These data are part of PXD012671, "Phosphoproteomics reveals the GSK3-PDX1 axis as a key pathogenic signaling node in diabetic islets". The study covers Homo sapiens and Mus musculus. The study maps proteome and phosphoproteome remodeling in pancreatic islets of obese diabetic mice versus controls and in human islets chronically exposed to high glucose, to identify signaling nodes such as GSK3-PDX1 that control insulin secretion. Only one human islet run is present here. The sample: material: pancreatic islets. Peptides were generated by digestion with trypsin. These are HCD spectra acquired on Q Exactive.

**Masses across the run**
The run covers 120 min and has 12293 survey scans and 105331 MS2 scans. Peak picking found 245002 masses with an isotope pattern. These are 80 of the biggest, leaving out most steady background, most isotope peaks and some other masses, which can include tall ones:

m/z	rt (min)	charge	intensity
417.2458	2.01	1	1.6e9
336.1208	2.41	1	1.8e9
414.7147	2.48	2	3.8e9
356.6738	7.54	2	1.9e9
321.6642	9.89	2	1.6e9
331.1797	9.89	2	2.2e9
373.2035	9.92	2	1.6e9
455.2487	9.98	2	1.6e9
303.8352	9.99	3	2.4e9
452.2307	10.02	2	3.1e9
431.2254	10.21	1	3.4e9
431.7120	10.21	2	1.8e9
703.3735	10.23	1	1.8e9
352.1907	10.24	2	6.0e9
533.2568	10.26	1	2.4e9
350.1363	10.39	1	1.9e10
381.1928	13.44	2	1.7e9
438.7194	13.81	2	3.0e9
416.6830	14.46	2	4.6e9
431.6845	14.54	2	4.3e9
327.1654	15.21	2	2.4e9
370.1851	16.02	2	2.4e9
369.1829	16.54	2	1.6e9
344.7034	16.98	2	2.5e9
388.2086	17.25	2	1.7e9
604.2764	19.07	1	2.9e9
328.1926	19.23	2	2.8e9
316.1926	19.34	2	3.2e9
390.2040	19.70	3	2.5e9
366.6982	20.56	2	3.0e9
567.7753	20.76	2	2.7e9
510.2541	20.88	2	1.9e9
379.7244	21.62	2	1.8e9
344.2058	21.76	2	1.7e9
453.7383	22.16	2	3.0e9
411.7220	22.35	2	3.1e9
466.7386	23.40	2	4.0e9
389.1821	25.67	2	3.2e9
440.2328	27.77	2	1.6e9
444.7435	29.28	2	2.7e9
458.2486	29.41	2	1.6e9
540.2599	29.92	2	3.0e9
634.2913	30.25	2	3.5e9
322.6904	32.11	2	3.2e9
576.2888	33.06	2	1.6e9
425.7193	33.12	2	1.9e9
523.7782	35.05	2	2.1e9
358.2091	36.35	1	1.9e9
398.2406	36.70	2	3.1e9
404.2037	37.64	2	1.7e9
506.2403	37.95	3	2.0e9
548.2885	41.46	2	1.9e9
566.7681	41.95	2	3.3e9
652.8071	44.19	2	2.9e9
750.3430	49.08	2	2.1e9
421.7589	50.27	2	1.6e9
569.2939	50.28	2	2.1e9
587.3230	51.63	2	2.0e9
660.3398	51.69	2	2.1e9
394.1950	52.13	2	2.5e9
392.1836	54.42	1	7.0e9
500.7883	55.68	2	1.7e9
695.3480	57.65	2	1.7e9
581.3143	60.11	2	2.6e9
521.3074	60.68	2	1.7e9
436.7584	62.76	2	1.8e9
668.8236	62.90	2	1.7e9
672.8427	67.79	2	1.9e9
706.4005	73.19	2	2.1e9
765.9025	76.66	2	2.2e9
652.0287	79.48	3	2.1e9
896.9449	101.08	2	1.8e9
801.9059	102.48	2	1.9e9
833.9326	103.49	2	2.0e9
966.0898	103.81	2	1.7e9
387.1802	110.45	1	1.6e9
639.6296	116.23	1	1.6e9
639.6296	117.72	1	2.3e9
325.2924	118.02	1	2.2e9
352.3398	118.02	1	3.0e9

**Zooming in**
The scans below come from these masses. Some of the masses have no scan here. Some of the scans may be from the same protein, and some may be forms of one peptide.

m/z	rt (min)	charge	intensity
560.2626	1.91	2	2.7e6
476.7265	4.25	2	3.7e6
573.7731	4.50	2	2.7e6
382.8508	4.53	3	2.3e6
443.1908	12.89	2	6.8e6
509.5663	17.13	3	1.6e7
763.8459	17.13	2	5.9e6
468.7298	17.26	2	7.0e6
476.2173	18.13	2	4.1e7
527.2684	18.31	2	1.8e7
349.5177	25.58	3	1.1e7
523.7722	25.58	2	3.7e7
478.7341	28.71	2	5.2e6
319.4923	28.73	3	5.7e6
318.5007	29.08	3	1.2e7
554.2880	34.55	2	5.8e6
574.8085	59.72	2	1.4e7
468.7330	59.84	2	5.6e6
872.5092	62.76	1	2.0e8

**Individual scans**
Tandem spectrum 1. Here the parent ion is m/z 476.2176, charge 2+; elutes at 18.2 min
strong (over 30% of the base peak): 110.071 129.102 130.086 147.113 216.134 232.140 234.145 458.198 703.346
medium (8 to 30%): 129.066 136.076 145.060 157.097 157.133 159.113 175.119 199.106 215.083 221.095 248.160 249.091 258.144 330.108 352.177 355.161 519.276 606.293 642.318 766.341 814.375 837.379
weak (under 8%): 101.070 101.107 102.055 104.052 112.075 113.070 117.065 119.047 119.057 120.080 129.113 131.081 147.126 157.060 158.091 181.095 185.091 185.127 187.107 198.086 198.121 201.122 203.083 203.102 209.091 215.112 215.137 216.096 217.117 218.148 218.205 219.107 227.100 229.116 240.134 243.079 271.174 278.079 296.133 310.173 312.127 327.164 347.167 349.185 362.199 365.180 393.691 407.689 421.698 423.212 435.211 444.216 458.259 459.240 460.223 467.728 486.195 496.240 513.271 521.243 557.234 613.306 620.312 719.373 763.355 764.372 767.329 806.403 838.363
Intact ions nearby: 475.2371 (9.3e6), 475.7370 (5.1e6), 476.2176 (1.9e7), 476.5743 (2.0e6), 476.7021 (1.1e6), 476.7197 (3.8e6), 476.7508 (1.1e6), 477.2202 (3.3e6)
Leading candidate: M[Oxidation]TPEQMAK
Assignment confidence: almost certain
Protein: Unconventional myosin-VI (MYO6, Q9UM54)
Peak labels:
mz,ion
101.070,imm. Q
101.107,imm. K
102.055,imm. E
104.052,imm. M
129.102,y1-18
130.086,y1-17
147.113,y1
185.091,b2-64
201.122,y2-17
218.148,y2
221.095,a2
249.091,b2
352.177,y6^2
355.161,internal PEQ
393.691,y7-18^2
444.216,precursor-64^2
459.240,y4-18
460.223,y4-17
606.293,y5
703.346,y6

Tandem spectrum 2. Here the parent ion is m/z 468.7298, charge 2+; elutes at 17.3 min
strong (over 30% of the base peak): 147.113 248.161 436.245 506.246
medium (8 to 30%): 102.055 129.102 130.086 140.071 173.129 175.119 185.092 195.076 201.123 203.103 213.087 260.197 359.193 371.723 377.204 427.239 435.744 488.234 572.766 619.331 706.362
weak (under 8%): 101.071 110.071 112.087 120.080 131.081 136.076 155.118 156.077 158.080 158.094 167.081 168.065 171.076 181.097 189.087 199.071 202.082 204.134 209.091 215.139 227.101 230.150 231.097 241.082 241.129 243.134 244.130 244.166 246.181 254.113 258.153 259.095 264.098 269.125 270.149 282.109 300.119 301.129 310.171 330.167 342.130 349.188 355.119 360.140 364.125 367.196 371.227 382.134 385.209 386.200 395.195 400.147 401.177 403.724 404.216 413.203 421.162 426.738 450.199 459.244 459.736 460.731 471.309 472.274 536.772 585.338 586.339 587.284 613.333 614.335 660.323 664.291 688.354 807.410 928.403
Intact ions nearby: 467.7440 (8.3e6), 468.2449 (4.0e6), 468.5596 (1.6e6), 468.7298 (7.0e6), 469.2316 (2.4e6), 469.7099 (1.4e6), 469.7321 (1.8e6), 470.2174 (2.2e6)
Leading candidate: ETSLEETK
Assignment confidence: almost certain
Protein: E3 ubiquitin-protein ligase HUWE1 (HUWE1, Q7Z6Z7)
Peak labels:
mz,ion
102.055,a1
129.102,y1-18
130.086,y1-17
147.113,y1
203.103,a2
213.087,b2-18
230.150,y2-18
231.097,b2
248.161,y2
300.119,b3-18
310.171,y5^2
330.167,internal SLE
342.130,internal EET-18
359.193,y3-18
360.140,internal EET
377.204,y3
413.203,b4-18
488.234,y4-18
506.246,y4
619.331,y5
688.354,y6-18
706.362,y6
807.410,y7

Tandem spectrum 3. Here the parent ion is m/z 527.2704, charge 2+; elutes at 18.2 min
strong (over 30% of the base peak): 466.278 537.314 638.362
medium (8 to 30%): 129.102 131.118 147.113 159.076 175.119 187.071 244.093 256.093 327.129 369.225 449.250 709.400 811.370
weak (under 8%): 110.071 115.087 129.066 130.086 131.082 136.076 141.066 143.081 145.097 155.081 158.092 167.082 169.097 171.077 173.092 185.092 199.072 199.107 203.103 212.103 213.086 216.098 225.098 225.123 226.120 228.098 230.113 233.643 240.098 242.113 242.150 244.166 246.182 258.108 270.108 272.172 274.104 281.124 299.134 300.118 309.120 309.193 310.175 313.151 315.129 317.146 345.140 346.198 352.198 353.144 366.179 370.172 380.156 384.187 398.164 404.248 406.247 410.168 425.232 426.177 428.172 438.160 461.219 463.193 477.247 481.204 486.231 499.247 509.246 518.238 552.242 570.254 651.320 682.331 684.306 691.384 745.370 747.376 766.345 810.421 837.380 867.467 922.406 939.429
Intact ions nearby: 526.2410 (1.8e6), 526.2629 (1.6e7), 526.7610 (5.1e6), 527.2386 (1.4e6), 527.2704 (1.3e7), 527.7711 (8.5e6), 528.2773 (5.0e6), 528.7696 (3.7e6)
Leading candidate: ADGTATAPPPR
Assignment confidence: almost certain
Protein: E3 ubiquitin-protein ligase HUWE1 (HUWE1, Q7Z6Z7)
Peak labels:
mz,ion
145.097,internal TA-28
155.081,internal TA-18
158.092,y1-17
159.076,a2
169.097,internal AP
173.092,internal TA
175.119,y1
187.071,b2
212.103,internal GTA-18
216.098,a3
230.113,internal GTA
244.093,b3
256.093,internal DGT-18
272.172,y2
274.104,internal DGT
317.146,a4
327.129,b4-18
345.140,b4
346.198,y7-18^2
352.198,y3-17
369.225,y3
398.164,b5-18
425.232,y9-18^2
449.250,y4-17
466.278,y4
537.314,y5
570.254,b7-18
638.362,y6
691.384,y7-18
709.400,y7
867.467,y9

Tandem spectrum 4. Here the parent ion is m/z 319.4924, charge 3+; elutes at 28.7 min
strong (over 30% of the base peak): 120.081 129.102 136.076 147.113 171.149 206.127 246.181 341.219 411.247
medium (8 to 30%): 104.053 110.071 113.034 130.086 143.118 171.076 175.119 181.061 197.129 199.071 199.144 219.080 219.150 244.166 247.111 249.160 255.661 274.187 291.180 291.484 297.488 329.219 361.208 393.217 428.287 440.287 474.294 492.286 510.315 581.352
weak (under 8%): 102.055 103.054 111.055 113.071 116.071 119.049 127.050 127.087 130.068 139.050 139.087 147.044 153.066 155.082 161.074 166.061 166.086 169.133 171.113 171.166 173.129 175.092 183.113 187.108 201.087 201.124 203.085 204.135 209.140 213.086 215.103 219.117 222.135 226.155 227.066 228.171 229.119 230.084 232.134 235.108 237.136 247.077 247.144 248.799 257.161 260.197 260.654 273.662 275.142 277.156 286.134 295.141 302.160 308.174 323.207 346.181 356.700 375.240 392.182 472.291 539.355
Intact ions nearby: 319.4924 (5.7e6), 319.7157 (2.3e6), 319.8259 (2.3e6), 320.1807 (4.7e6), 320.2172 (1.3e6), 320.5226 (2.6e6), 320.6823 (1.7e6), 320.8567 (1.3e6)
Leading candidate: EDMAVHVR
Assignment confidence: almost certain
Protein: E3 ubiquitin-protein ligase HUWE1 (HUWE1, Q7Z6Z7)
Peak labels:
mz,ion
102.055,a1
104.053,imm. M
110.071,imm. H
175.119,y1
206.127,y3^2
227.066,b2-18
247.144,y4-17^2
255.661,y4^2
257.161,y2-17
274.187,y2
291.180,y5^2
308.174,internal AVH
356.700,y6^2
411.247,y3
510.315,y4
581.352,y5

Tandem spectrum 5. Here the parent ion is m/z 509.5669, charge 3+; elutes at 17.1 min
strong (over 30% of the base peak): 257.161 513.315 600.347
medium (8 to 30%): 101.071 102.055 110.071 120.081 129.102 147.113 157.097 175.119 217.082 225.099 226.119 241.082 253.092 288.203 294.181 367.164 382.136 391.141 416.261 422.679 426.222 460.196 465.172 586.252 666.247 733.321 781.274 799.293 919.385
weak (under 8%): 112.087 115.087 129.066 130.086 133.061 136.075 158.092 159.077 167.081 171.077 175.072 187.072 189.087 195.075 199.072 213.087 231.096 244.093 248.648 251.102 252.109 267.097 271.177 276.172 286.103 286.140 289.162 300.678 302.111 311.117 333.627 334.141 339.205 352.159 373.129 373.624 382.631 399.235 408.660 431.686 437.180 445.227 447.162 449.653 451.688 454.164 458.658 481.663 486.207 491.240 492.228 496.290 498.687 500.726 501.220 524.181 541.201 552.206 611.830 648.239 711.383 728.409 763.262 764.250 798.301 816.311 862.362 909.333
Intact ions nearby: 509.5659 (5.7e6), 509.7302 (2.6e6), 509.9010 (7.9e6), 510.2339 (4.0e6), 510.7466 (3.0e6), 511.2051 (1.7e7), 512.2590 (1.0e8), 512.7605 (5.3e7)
Leading candidate: EESHSNDQSPQIR
Assignment confidence: almost certain
Protein: Echinoderm microtubule-associated protein-like 4 (EML4, Q9HC35)
Peak labels:
mz,ion
101.071,imm. Q
102.055,a1
110.071,imm. H
112.087,imm. R-17
158.092,y1-17
175.119,y1
189.087,internal ES-28
199.072,internal ES-18
217.082,internal ES
225.099,internal SH
226.119,internal PQ
231.096,a2
241.082,b2-18
244.093,internal DQ
248.648,y4-17^2
257.161,y4^2
271.177,y2-17
288.203,y2
300.678,y5^2
333.627,b6-18^2
339.205,internal PQI
391.141,b7-18^2
399.235,y3-17
416.261,y3
465.172,b4-18
496.290,y4-17
498.687,b9-18^2
513.315,y4
552.206,b5-18
600.347,y5
666.247,b6-18
711.383,y6-17
728.409,y6
781.274,b7-18
799.293,b7
909.333,b8-18
Probable co-eluting peptide: VGEFC[Carbamidomethyl]HNR/2 at m/z 509.73, with b2 157.097, b3 286.140, y2 289.162, y3 426.222, y4 586.252, y5 733.321, y6 862.362, y7 919.385

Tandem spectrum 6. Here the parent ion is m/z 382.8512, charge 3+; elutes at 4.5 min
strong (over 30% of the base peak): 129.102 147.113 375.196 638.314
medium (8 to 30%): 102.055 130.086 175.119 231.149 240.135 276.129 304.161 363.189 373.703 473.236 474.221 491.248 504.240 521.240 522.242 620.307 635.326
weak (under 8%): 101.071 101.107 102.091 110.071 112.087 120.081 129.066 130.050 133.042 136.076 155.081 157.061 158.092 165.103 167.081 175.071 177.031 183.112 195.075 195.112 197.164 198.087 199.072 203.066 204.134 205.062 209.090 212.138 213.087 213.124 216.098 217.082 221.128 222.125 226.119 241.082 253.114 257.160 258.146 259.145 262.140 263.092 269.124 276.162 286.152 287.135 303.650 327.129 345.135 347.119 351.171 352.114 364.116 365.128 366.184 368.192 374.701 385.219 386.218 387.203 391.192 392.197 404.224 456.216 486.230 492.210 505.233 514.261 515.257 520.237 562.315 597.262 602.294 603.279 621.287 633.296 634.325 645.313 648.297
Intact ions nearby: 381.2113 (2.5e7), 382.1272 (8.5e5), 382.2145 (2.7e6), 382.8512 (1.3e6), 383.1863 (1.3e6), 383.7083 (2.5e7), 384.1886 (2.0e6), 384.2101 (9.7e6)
Leading candidate: KQQEEEAER
Assignment confidence: almost certain
Protein: Unconventional myosin-VI (MYO6, Q9UM54)
Peak labels:
mz,ion
101.071,imm. Q
101.107,a1
102.055,imm. E
112.087,imm. R-17
120.081,b2-18^2
158.092,y1-17
175.119,y1
240.135,b2-17
257.160,b2
286.152,y2-18
287.135,y2-17
304.161,y2
368.192,b3-17
375.196,y3
385.219,b3
486.230,y4-18
504.240,y4
514.261,b4

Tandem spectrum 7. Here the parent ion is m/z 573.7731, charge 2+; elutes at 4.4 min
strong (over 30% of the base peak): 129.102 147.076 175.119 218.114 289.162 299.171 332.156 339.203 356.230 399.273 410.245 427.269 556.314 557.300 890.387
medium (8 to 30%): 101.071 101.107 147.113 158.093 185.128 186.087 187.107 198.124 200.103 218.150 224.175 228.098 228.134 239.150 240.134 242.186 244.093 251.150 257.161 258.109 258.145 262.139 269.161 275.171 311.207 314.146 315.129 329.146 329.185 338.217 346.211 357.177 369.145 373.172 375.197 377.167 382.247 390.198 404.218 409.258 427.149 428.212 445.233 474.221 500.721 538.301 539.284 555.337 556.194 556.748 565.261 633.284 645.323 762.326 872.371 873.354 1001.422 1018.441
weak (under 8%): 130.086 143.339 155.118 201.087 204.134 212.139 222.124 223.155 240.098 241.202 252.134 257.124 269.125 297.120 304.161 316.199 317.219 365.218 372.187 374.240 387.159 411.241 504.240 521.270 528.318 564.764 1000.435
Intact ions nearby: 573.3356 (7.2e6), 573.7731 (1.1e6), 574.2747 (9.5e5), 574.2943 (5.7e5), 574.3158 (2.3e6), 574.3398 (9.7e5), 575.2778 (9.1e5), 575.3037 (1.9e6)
Same neutral mass as scan 6, at another charge and at about the same time. The peaks in common include that scan's b2, y1, y2, y3 and y4.
Leading candidate: KQQEEEAER
Assignment confidence: almost certain
Protein: Unconventional myosin-VI (MYO6, Q9UM54)
Peak labels:
mz,ion
101.071,imm. Q
101.107,a1
158.093,y1-17
175.119,y1
239.150,b2-18
240.134,b2-17
257.161,b2
304.161,y2
375.197,y3
500.721,y8-18^2
504.240,y4
564.764,precursor-18^2
565.261,precursor-17^2
633.284,y5
762.326,y6
872.371,y7-18
873.354,y7-17
890.387,y7
1000.435,y8-18
1001.422,y8-17
1018.441,y8

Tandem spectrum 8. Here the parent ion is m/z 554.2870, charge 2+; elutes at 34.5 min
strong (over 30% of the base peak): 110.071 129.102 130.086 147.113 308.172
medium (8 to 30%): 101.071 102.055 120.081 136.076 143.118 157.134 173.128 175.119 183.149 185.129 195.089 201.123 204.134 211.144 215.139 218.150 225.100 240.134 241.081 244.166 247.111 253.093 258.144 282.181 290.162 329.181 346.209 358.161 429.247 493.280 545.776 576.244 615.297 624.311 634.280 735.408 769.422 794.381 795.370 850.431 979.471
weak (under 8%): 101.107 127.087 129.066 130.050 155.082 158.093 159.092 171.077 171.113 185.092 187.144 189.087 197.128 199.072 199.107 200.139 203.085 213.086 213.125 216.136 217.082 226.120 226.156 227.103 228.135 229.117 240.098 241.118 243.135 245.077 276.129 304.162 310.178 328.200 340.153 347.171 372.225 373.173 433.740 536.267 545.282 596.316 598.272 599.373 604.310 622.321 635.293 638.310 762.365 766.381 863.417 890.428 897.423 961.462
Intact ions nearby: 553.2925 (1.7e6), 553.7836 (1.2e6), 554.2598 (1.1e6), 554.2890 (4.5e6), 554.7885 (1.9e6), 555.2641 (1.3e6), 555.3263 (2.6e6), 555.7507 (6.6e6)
Leading candidate: KEDLEFQAK
Assignment confidence: almost certain
Protein: DNA repair protein complementing XP-C cells (XPC, Q01831)
Peak labels:
mz,ion
101.071,imm. Q
101.107,a1
102.055,imm. E
120.081,imm. F
129.102,y1-18
130.086,y1-17
147.113,y1
200.139,y2-18
201.123,y2-17
218.150,y2
240.134,b2-18
241.118,b2-17
258.144,b2
328.200,y3-18
329.181,y3-17
340.153,internal EDL-18
346.209,y3
347.171,internal FQA
358.161,internal EDL
373.173,b3
493.280,y4
545.282,precursor-18^2
545.776,precursor-17^2
598.272,b5-17
604.310,y5-18
615.297,b5
622.321,y5
735.408,y6
762.365,b6
850.431,y7
890.428,b7
961.462,b8
979.471,y8

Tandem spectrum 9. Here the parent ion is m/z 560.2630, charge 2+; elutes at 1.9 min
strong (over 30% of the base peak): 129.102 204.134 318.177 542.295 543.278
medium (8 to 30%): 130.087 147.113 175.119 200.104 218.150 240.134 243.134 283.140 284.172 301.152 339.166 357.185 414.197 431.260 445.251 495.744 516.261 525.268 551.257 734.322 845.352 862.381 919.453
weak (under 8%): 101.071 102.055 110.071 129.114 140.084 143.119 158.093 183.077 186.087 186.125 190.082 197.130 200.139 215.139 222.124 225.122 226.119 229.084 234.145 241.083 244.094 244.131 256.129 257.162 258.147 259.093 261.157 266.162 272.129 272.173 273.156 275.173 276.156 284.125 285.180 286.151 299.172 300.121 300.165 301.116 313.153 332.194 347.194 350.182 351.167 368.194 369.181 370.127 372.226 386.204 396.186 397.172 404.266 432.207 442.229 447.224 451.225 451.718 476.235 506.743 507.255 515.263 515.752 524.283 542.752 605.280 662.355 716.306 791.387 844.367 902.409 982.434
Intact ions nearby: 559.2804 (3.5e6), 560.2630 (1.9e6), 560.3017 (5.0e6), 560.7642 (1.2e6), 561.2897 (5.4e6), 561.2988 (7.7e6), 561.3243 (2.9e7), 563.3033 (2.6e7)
Leading candidate: EKQEEEEAK
Assignment confidence: almost certain
Protein: E3 ubiquitin-protein ligase HUWE1 (HUWE1, Q7Z6Z7)
Peak labels:
mz,ion
101.071,imm. Q
102.055,a1
129.102,y1-18
130.087,y1-17
147.113,y1
200.139,y2-18
218.150,y2
240.134,b2-18
258.147,b2
347.194,y3
368.194,b3-18
369.181,b3-17
386.204,b3
476.235,y4
495.744,y8^2
551.257,precursor-18^2
605.280,y5
716.306,y6-18
734.322,y6
844.367,y7-18
845.352,y7-17
862.381,y7

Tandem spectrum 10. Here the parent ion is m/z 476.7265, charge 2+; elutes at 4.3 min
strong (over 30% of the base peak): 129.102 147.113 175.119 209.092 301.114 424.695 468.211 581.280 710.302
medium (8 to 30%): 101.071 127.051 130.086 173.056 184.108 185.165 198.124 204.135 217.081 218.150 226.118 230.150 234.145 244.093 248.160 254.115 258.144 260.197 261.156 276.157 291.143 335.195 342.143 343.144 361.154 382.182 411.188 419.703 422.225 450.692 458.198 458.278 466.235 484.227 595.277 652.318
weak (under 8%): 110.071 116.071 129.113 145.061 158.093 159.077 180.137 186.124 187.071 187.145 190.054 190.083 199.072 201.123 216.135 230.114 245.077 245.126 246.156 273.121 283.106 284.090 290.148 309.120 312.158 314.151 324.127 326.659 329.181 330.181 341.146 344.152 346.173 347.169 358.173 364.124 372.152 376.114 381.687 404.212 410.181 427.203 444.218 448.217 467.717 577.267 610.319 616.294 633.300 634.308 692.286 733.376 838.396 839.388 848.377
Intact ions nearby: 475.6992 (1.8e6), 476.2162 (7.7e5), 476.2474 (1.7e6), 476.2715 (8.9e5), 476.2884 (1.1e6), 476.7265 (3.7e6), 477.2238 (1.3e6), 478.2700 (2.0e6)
Leading candidate: NKDEMSTK
Assignment confidence: almost certain
Protein: Plakophilin-3 (PKP3, Q9Y446)
Peak labels:
mz,ion
129.102,y1-18
130.086,y1-17
147.113,y1
226.118,b2-17
230.150,y2-18
248.160,y2
301.114,b5-17^2
330.181,a3
335.195,y3
341.146,b3-17
358.173,b3
411.188,y7-17^2
419.703,y7^2
448.217,y4-18
466.235,y4
467.717,precursor-18^2
468.211,precursor-17^2
577.267,y5-18
595.277,y5
692.286,y6-18
710.302,y6
838.396,y7

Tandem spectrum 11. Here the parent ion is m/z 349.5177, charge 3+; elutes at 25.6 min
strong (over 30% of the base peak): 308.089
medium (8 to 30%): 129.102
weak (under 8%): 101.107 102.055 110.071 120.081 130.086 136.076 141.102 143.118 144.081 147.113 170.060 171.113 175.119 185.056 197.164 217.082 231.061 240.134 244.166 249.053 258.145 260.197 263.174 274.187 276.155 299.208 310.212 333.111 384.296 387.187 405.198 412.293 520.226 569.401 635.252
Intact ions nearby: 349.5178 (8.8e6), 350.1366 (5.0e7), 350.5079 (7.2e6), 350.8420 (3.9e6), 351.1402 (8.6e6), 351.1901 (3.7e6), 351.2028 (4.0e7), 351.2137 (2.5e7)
Leading candidate: KIGLDDEEK
Assignment confidence: almost certain
Protein: Unconventional myosin-VI (MYO6, Q9UM54)
Peak labels:
mz,ion
101.107,a1
102.055,imm. E
129.102,y1-18
130.086,y1-17
141.102,b3-18^2
147.113,y1
258.145,y2-18
276.155,y2
299.208,b3
384.296,a4
387.187,y3-18
405.198,y3
412.293,b4
520.226,y4
635.252,y5

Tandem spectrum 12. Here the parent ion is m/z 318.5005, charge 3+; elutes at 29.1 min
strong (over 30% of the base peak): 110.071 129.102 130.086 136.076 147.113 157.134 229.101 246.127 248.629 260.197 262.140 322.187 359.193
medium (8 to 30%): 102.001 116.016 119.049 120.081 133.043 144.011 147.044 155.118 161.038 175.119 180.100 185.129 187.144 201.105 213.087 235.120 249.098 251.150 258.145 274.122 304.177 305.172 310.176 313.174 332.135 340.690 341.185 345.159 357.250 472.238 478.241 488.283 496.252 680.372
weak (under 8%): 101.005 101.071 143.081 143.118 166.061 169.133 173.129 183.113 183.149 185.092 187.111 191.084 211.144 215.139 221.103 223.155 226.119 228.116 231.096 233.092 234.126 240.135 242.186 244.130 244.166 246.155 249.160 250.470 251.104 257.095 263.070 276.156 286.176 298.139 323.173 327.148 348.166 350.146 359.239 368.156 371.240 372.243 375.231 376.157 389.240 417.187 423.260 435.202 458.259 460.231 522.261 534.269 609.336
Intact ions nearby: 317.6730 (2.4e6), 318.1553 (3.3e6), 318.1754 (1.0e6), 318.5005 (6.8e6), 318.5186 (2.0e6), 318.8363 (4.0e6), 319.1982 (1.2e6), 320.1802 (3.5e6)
Leading candidate: C[Carbamidomethyl]LAIHPDK
Assignment confidence: almost certain
Protein: Echinoderm microtubule-associated protein-like 4 (EML4, Q9HC35)
Peak labels:
mz,ion
110.071,imm. H
129.102,y1-18
130.086,y1-17
133.043,a1
147.113,y1
157.134,internal LA-28
180.100,y3^2
185.092,internal PD-28
185.129,internal LA
213.087,internal PD
223.155,internal IH-28
235.120,internal HP
244.130,y2-18
246.127,a2
248.629,y4^2
251.150,internal IH
262.140,y2
274.122,b2
305.172,y5^2
322.187,internal AIH
327.148,b3-18
340.690,y6^2
341.185,y3-18
345.159,b3
350.146,internal HPD
359.193,y3
478.241,y4-18
496.252,y4
609.336,y5
680.372,y6

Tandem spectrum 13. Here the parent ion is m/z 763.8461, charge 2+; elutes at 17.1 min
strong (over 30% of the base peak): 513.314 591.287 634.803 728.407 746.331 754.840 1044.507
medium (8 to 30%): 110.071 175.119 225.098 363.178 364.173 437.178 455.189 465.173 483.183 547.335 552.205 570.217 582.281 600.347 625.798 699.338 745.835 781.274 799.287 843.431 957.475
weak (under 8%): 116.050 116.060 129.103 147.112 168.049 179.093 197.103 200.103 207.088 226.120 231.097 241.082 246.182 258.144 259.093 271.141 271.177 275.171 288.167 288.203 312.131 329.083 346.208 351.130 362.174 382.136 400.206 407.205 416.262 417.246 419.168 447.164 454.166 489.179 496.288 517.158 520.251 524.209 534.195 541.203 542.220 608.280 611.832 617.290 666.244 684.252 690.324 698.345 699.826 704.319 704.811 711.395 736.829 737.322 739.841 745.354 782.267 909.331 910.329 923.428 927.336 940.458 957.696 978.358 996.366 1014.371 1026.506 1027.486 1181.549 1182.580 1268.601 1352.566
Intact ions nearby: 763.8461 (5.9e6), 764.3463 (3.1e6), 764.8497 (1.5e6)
Same neutral mass as scan 5, at another charge and at about the same time. Shared peaks include that scan's b7, y1, y2, y3, y4, y5 and y6.
Leading candidate: EESHSNDQSPQIR
Assignment confidence: almost certain
Protein: Echinoderm microtubule-associated protein-like 4 (EML4, Q9HC35)
Peak labels:
mz,ion
110.071,imm. H
175.119,y1
197.103,internal SH-28
207.088,internal SH-18
225.098,internal SH
226.120,internal PQ
231.097,a2
241.082,b2-18
259.093,b2
271.177,y2-17
288.203,y2
312.131,internal SHS
416.262,y3
454.166,internal HSND
455.189,a4
465.173,b4-18
483.183,b4
496.288,y4-17
513.314,y4
542.220,a5
552.205,b5-18
570.217,b5
582.281,y10-18^2
591.287,y10^2
600.347,y5
625.798,y11-18^2
634.803,y11^2
666.244,b6-18
684.252,b6
690.324,y12-18^2
728.407,y6
754.840,precursor-18^2
781.274,b7-18
799.287,b7
843.431,y7
909.331,b8-18
910.329,b8-18 iso1
927.336,b8
940.458,y8-17
957.475,y8
996.366,b9-18
1014.371,b9
1026.506,y9-18
1027.486,y9-17
1044.507,y9
1268.601,y11
1352.566,b12

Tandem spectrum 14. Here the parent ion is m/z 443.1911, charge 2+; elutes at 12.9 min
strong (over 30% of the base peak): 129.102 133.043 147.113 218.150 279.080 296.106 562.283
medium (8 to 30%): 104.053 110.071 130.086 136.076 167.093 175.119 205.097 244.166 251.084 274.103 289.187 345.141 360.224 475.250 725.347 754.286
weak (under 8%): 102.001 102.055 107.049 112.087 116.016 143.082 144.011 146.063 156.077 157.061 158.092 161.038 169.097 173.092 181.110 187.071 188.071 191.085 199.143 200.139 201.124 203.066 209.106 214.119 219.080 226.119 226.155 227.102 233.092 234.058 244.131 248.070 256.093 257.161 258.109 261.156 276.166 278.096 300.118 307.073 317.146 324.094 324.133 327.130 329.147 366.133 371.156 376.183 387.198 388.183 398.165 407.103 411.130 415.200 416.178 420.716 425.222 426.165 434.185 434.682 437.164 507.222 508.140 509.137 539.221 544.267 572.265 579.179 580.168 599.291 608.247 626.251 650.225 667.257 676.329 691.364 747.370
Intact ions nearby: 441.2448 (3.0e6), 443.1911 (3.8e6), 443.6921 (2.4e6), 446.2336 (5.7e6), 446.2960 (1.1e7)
Leading candidate: C[Carbamidomethyl]YSDAAAK
Assignment confidence: almost certain
Protein: Plakophilin-3 (PKP3, Q9Y446)
Peak labels:
mz,ion
129.102,y1-18
130.086,y1-17
133.043,a1
136.076,imm. Y
143.082,internal AA
147.113,y1
187.071,internal DA
200.139,y2-18
201.124,y2-17
203.066,internal SD
214.119,internal AAA
218.150,y2
256.093,internal SDA-18
258.109,internal DAA
274.103,internal SDA
289.187,y3
296.106,a2
329.147,internal DAAA
345.141,internal SDAA
360.224,y4
411.130,b3
434.185,precursor-18^2
434.682,precursor-17^2
437.164,internal YSDA
475.250,y5
544.267,y6-18
562.283,y6
650.225,b6-18
725.347,y7
Probable co-eluting peptide: MSC[Carbamidomethyl]MDNK/2 at m/z 443.17, with b2 219.080, y2 261.156, y3 376.183, y4 507.222, y5 667.257, y6 754.286

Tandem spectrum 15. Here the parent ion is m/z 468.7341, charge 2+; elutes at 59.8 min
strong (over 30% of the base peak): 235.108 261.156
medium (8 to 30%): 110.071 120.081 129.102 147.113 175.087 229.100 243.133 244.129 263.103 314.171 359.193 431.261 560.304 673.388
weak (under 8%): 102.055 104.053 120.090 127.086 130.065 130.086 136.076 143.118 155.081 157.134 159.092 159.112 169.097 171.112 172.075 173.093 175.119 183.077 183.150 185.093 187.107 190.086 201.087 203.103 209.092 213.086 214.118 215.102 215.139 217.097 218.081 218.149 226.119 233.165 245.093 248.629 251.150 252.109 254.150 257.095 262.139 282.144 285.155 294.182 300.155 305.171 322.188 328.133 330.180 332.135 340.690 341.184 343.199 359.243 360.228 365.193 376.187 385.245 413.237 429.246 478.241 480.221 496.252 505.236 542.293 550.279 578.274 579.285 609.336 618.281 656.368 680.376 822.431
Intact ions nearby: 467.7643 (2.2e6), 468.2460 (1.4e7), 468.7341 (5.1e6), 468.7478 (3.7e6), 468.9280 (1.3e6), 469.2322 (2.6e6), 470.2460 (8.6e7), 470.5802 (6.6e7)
Relative to scan 12, this peptide measures about 17.03 Da lighter. The peaks in common include scan 12's y2, y3, y4, y4^2, y5, y5^2, y6 and y6^2. Moved by the same mass: scan 12's b2 to 257.095, b3 to 328.133.
Leading candidate: C[Pyro-carbamidomethyl]LAIHPDK
Assignment confidence: more likely than not
Protein: Echinoderm microtubule-associated protein-like 4 (EML4, Q9HC35), if the peptide is right
Peak labels:
mz,ion
110.071,imm. H
129.102,y1-18
130.086,y1-17
147.113,y1
229.100,a2
244.129,y2-18
248.629,y4^2
257.095,b2
262.139,y2
305.171,y5^2
328.133,b3
340.690,y6^2
341.184,y3-18
359.193,y3
478.241,y4-18
496.252,y4
550.279,a5
578.274,b5
609.336,y5
680.376,y6

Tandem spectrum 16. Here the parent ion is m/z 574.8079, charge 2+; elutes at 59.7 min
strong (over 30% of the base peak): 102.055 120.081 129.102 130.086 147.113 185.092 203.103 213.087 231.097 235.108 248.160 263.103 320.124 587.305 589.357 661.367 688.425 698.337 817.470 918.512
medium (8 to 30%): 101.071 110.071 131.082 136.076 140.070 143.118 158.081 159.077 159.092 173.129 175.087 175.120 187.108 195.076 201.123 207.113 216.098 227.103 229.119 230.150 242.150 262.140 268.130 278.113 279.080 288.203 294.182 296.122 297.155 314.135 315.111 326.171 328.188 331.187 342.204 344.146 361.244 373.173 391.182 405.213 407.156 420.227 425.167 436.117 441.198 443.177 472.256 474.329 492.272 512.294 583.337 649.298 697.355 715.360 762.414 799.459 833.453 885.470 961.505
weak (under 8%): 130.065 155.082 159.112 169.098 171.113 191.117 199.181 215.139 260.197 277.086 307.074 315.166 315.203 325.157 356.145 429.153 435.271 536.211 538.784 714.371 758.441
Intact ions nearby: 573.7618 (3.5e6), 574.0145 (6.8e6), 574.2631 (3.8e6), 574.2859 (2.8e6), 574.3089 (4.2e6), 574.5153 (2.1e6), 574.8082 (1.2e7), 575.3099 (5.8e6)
Leading candidate: ETTEVDLLTK
Assignment confidence: almost certain
Protein: ATP-binding cassette sub-family F member 2 (ABCF2, Q9UG63)
Peak labels:
mz,ion
102.055,a1
129.102,y1-18
130.086,y1-17
147.113,y1
203.103,a2
213.087,b2-18
230.150,y2-18
231.097,b2
248.160,y2
314.135,b3-18
328.188,internal VDL
342.204,internal DLL
344.146,internal EVD
361.244,y3
443.177,b4-18
474.329,y4
589.357,y5
688.425,y6
799.459,y7-18
817.470,y7
918.512,y8
Probable co-eluting peptide: DFGIQPVEDK/2 at m/z 574.28, with y2 262.140, b2 263.103, b3 320.124, y3 391.182, y5 587.305, y6 715.360, y8 885.470

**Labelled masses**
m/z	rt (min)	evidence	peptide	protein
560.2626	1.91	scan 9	EKQEEEEAK	HUWE1
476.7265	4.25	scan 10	NKDEMSTK	PKP3
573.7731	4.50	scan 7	KQQEEEAER	MYO6
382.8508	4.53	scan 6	KQQEEEAER	MYO6
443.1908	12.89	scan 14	C[Carbamidomethyl]YSDAAAK	PKP3
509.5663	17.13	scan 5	EESHSNDQSPQIR	EML4
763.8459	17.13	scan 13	EESHSNDQSPQIR	EML4
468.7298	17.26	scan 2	ETSLEETK	HUWE1
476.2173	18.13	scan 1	M[Oxidation]TPEQMAK	MYO6
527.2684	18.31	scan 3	ADGTATAPPPR	HUWE1
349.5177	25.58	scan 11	KIGLDDEEK	MYO6
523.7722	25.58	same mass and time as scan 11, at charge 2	KIGLDDEEK	MYO6
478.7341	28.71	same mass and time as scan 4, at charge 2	EDMAVHVR	HUWE1
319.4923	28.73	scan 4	EDMAVHVR	HUWE1
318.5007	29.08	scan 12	C[Carbamidomethyl]LAIHPDK	EML4
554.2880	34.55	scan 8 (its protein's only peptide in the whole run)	KEDLEFQAK	XPC (rests on one peptide)
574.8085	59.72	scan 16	ETTEVDLLTK	ABCF2
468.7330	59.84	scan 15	C[Pyro-carbamidomethyl]LAIHPDK (uncertain)	EML4, if the peptide is right
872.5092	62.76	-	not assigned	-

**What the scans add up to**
- Scans 1, 6, 7 and 11: 3 peptides of Unconventional myosin-VI (MYO6, Q9UM54). These scans cover residues 326-334, 917-925 and 1053-1060 of its 1294 residues.
- Scans 2, 3, 4 and 9: 4 peptides of E3 ubiquitin-protein ligase HUWE1 (HUWE1, Q7Z6Z7). These scans cover residues 707-717, 1412-1420, 1734-1741 and 4015-4022 of its 4374 residues.
- Scans 5, 12 and 13: 2 peptides of Echinoderm microtubule-associated protein-like 4 (EML4, Q9HC35). These scans cover residues 130-142 and 314-321 of its 981 residues. Scan 15 may belong here too.
- Scans 10 and 14: 2 peptides of Plakophilin-3 (PKP3, Q9Y446). These scans cover residues 347-354 and 688-695 of its 797 residues.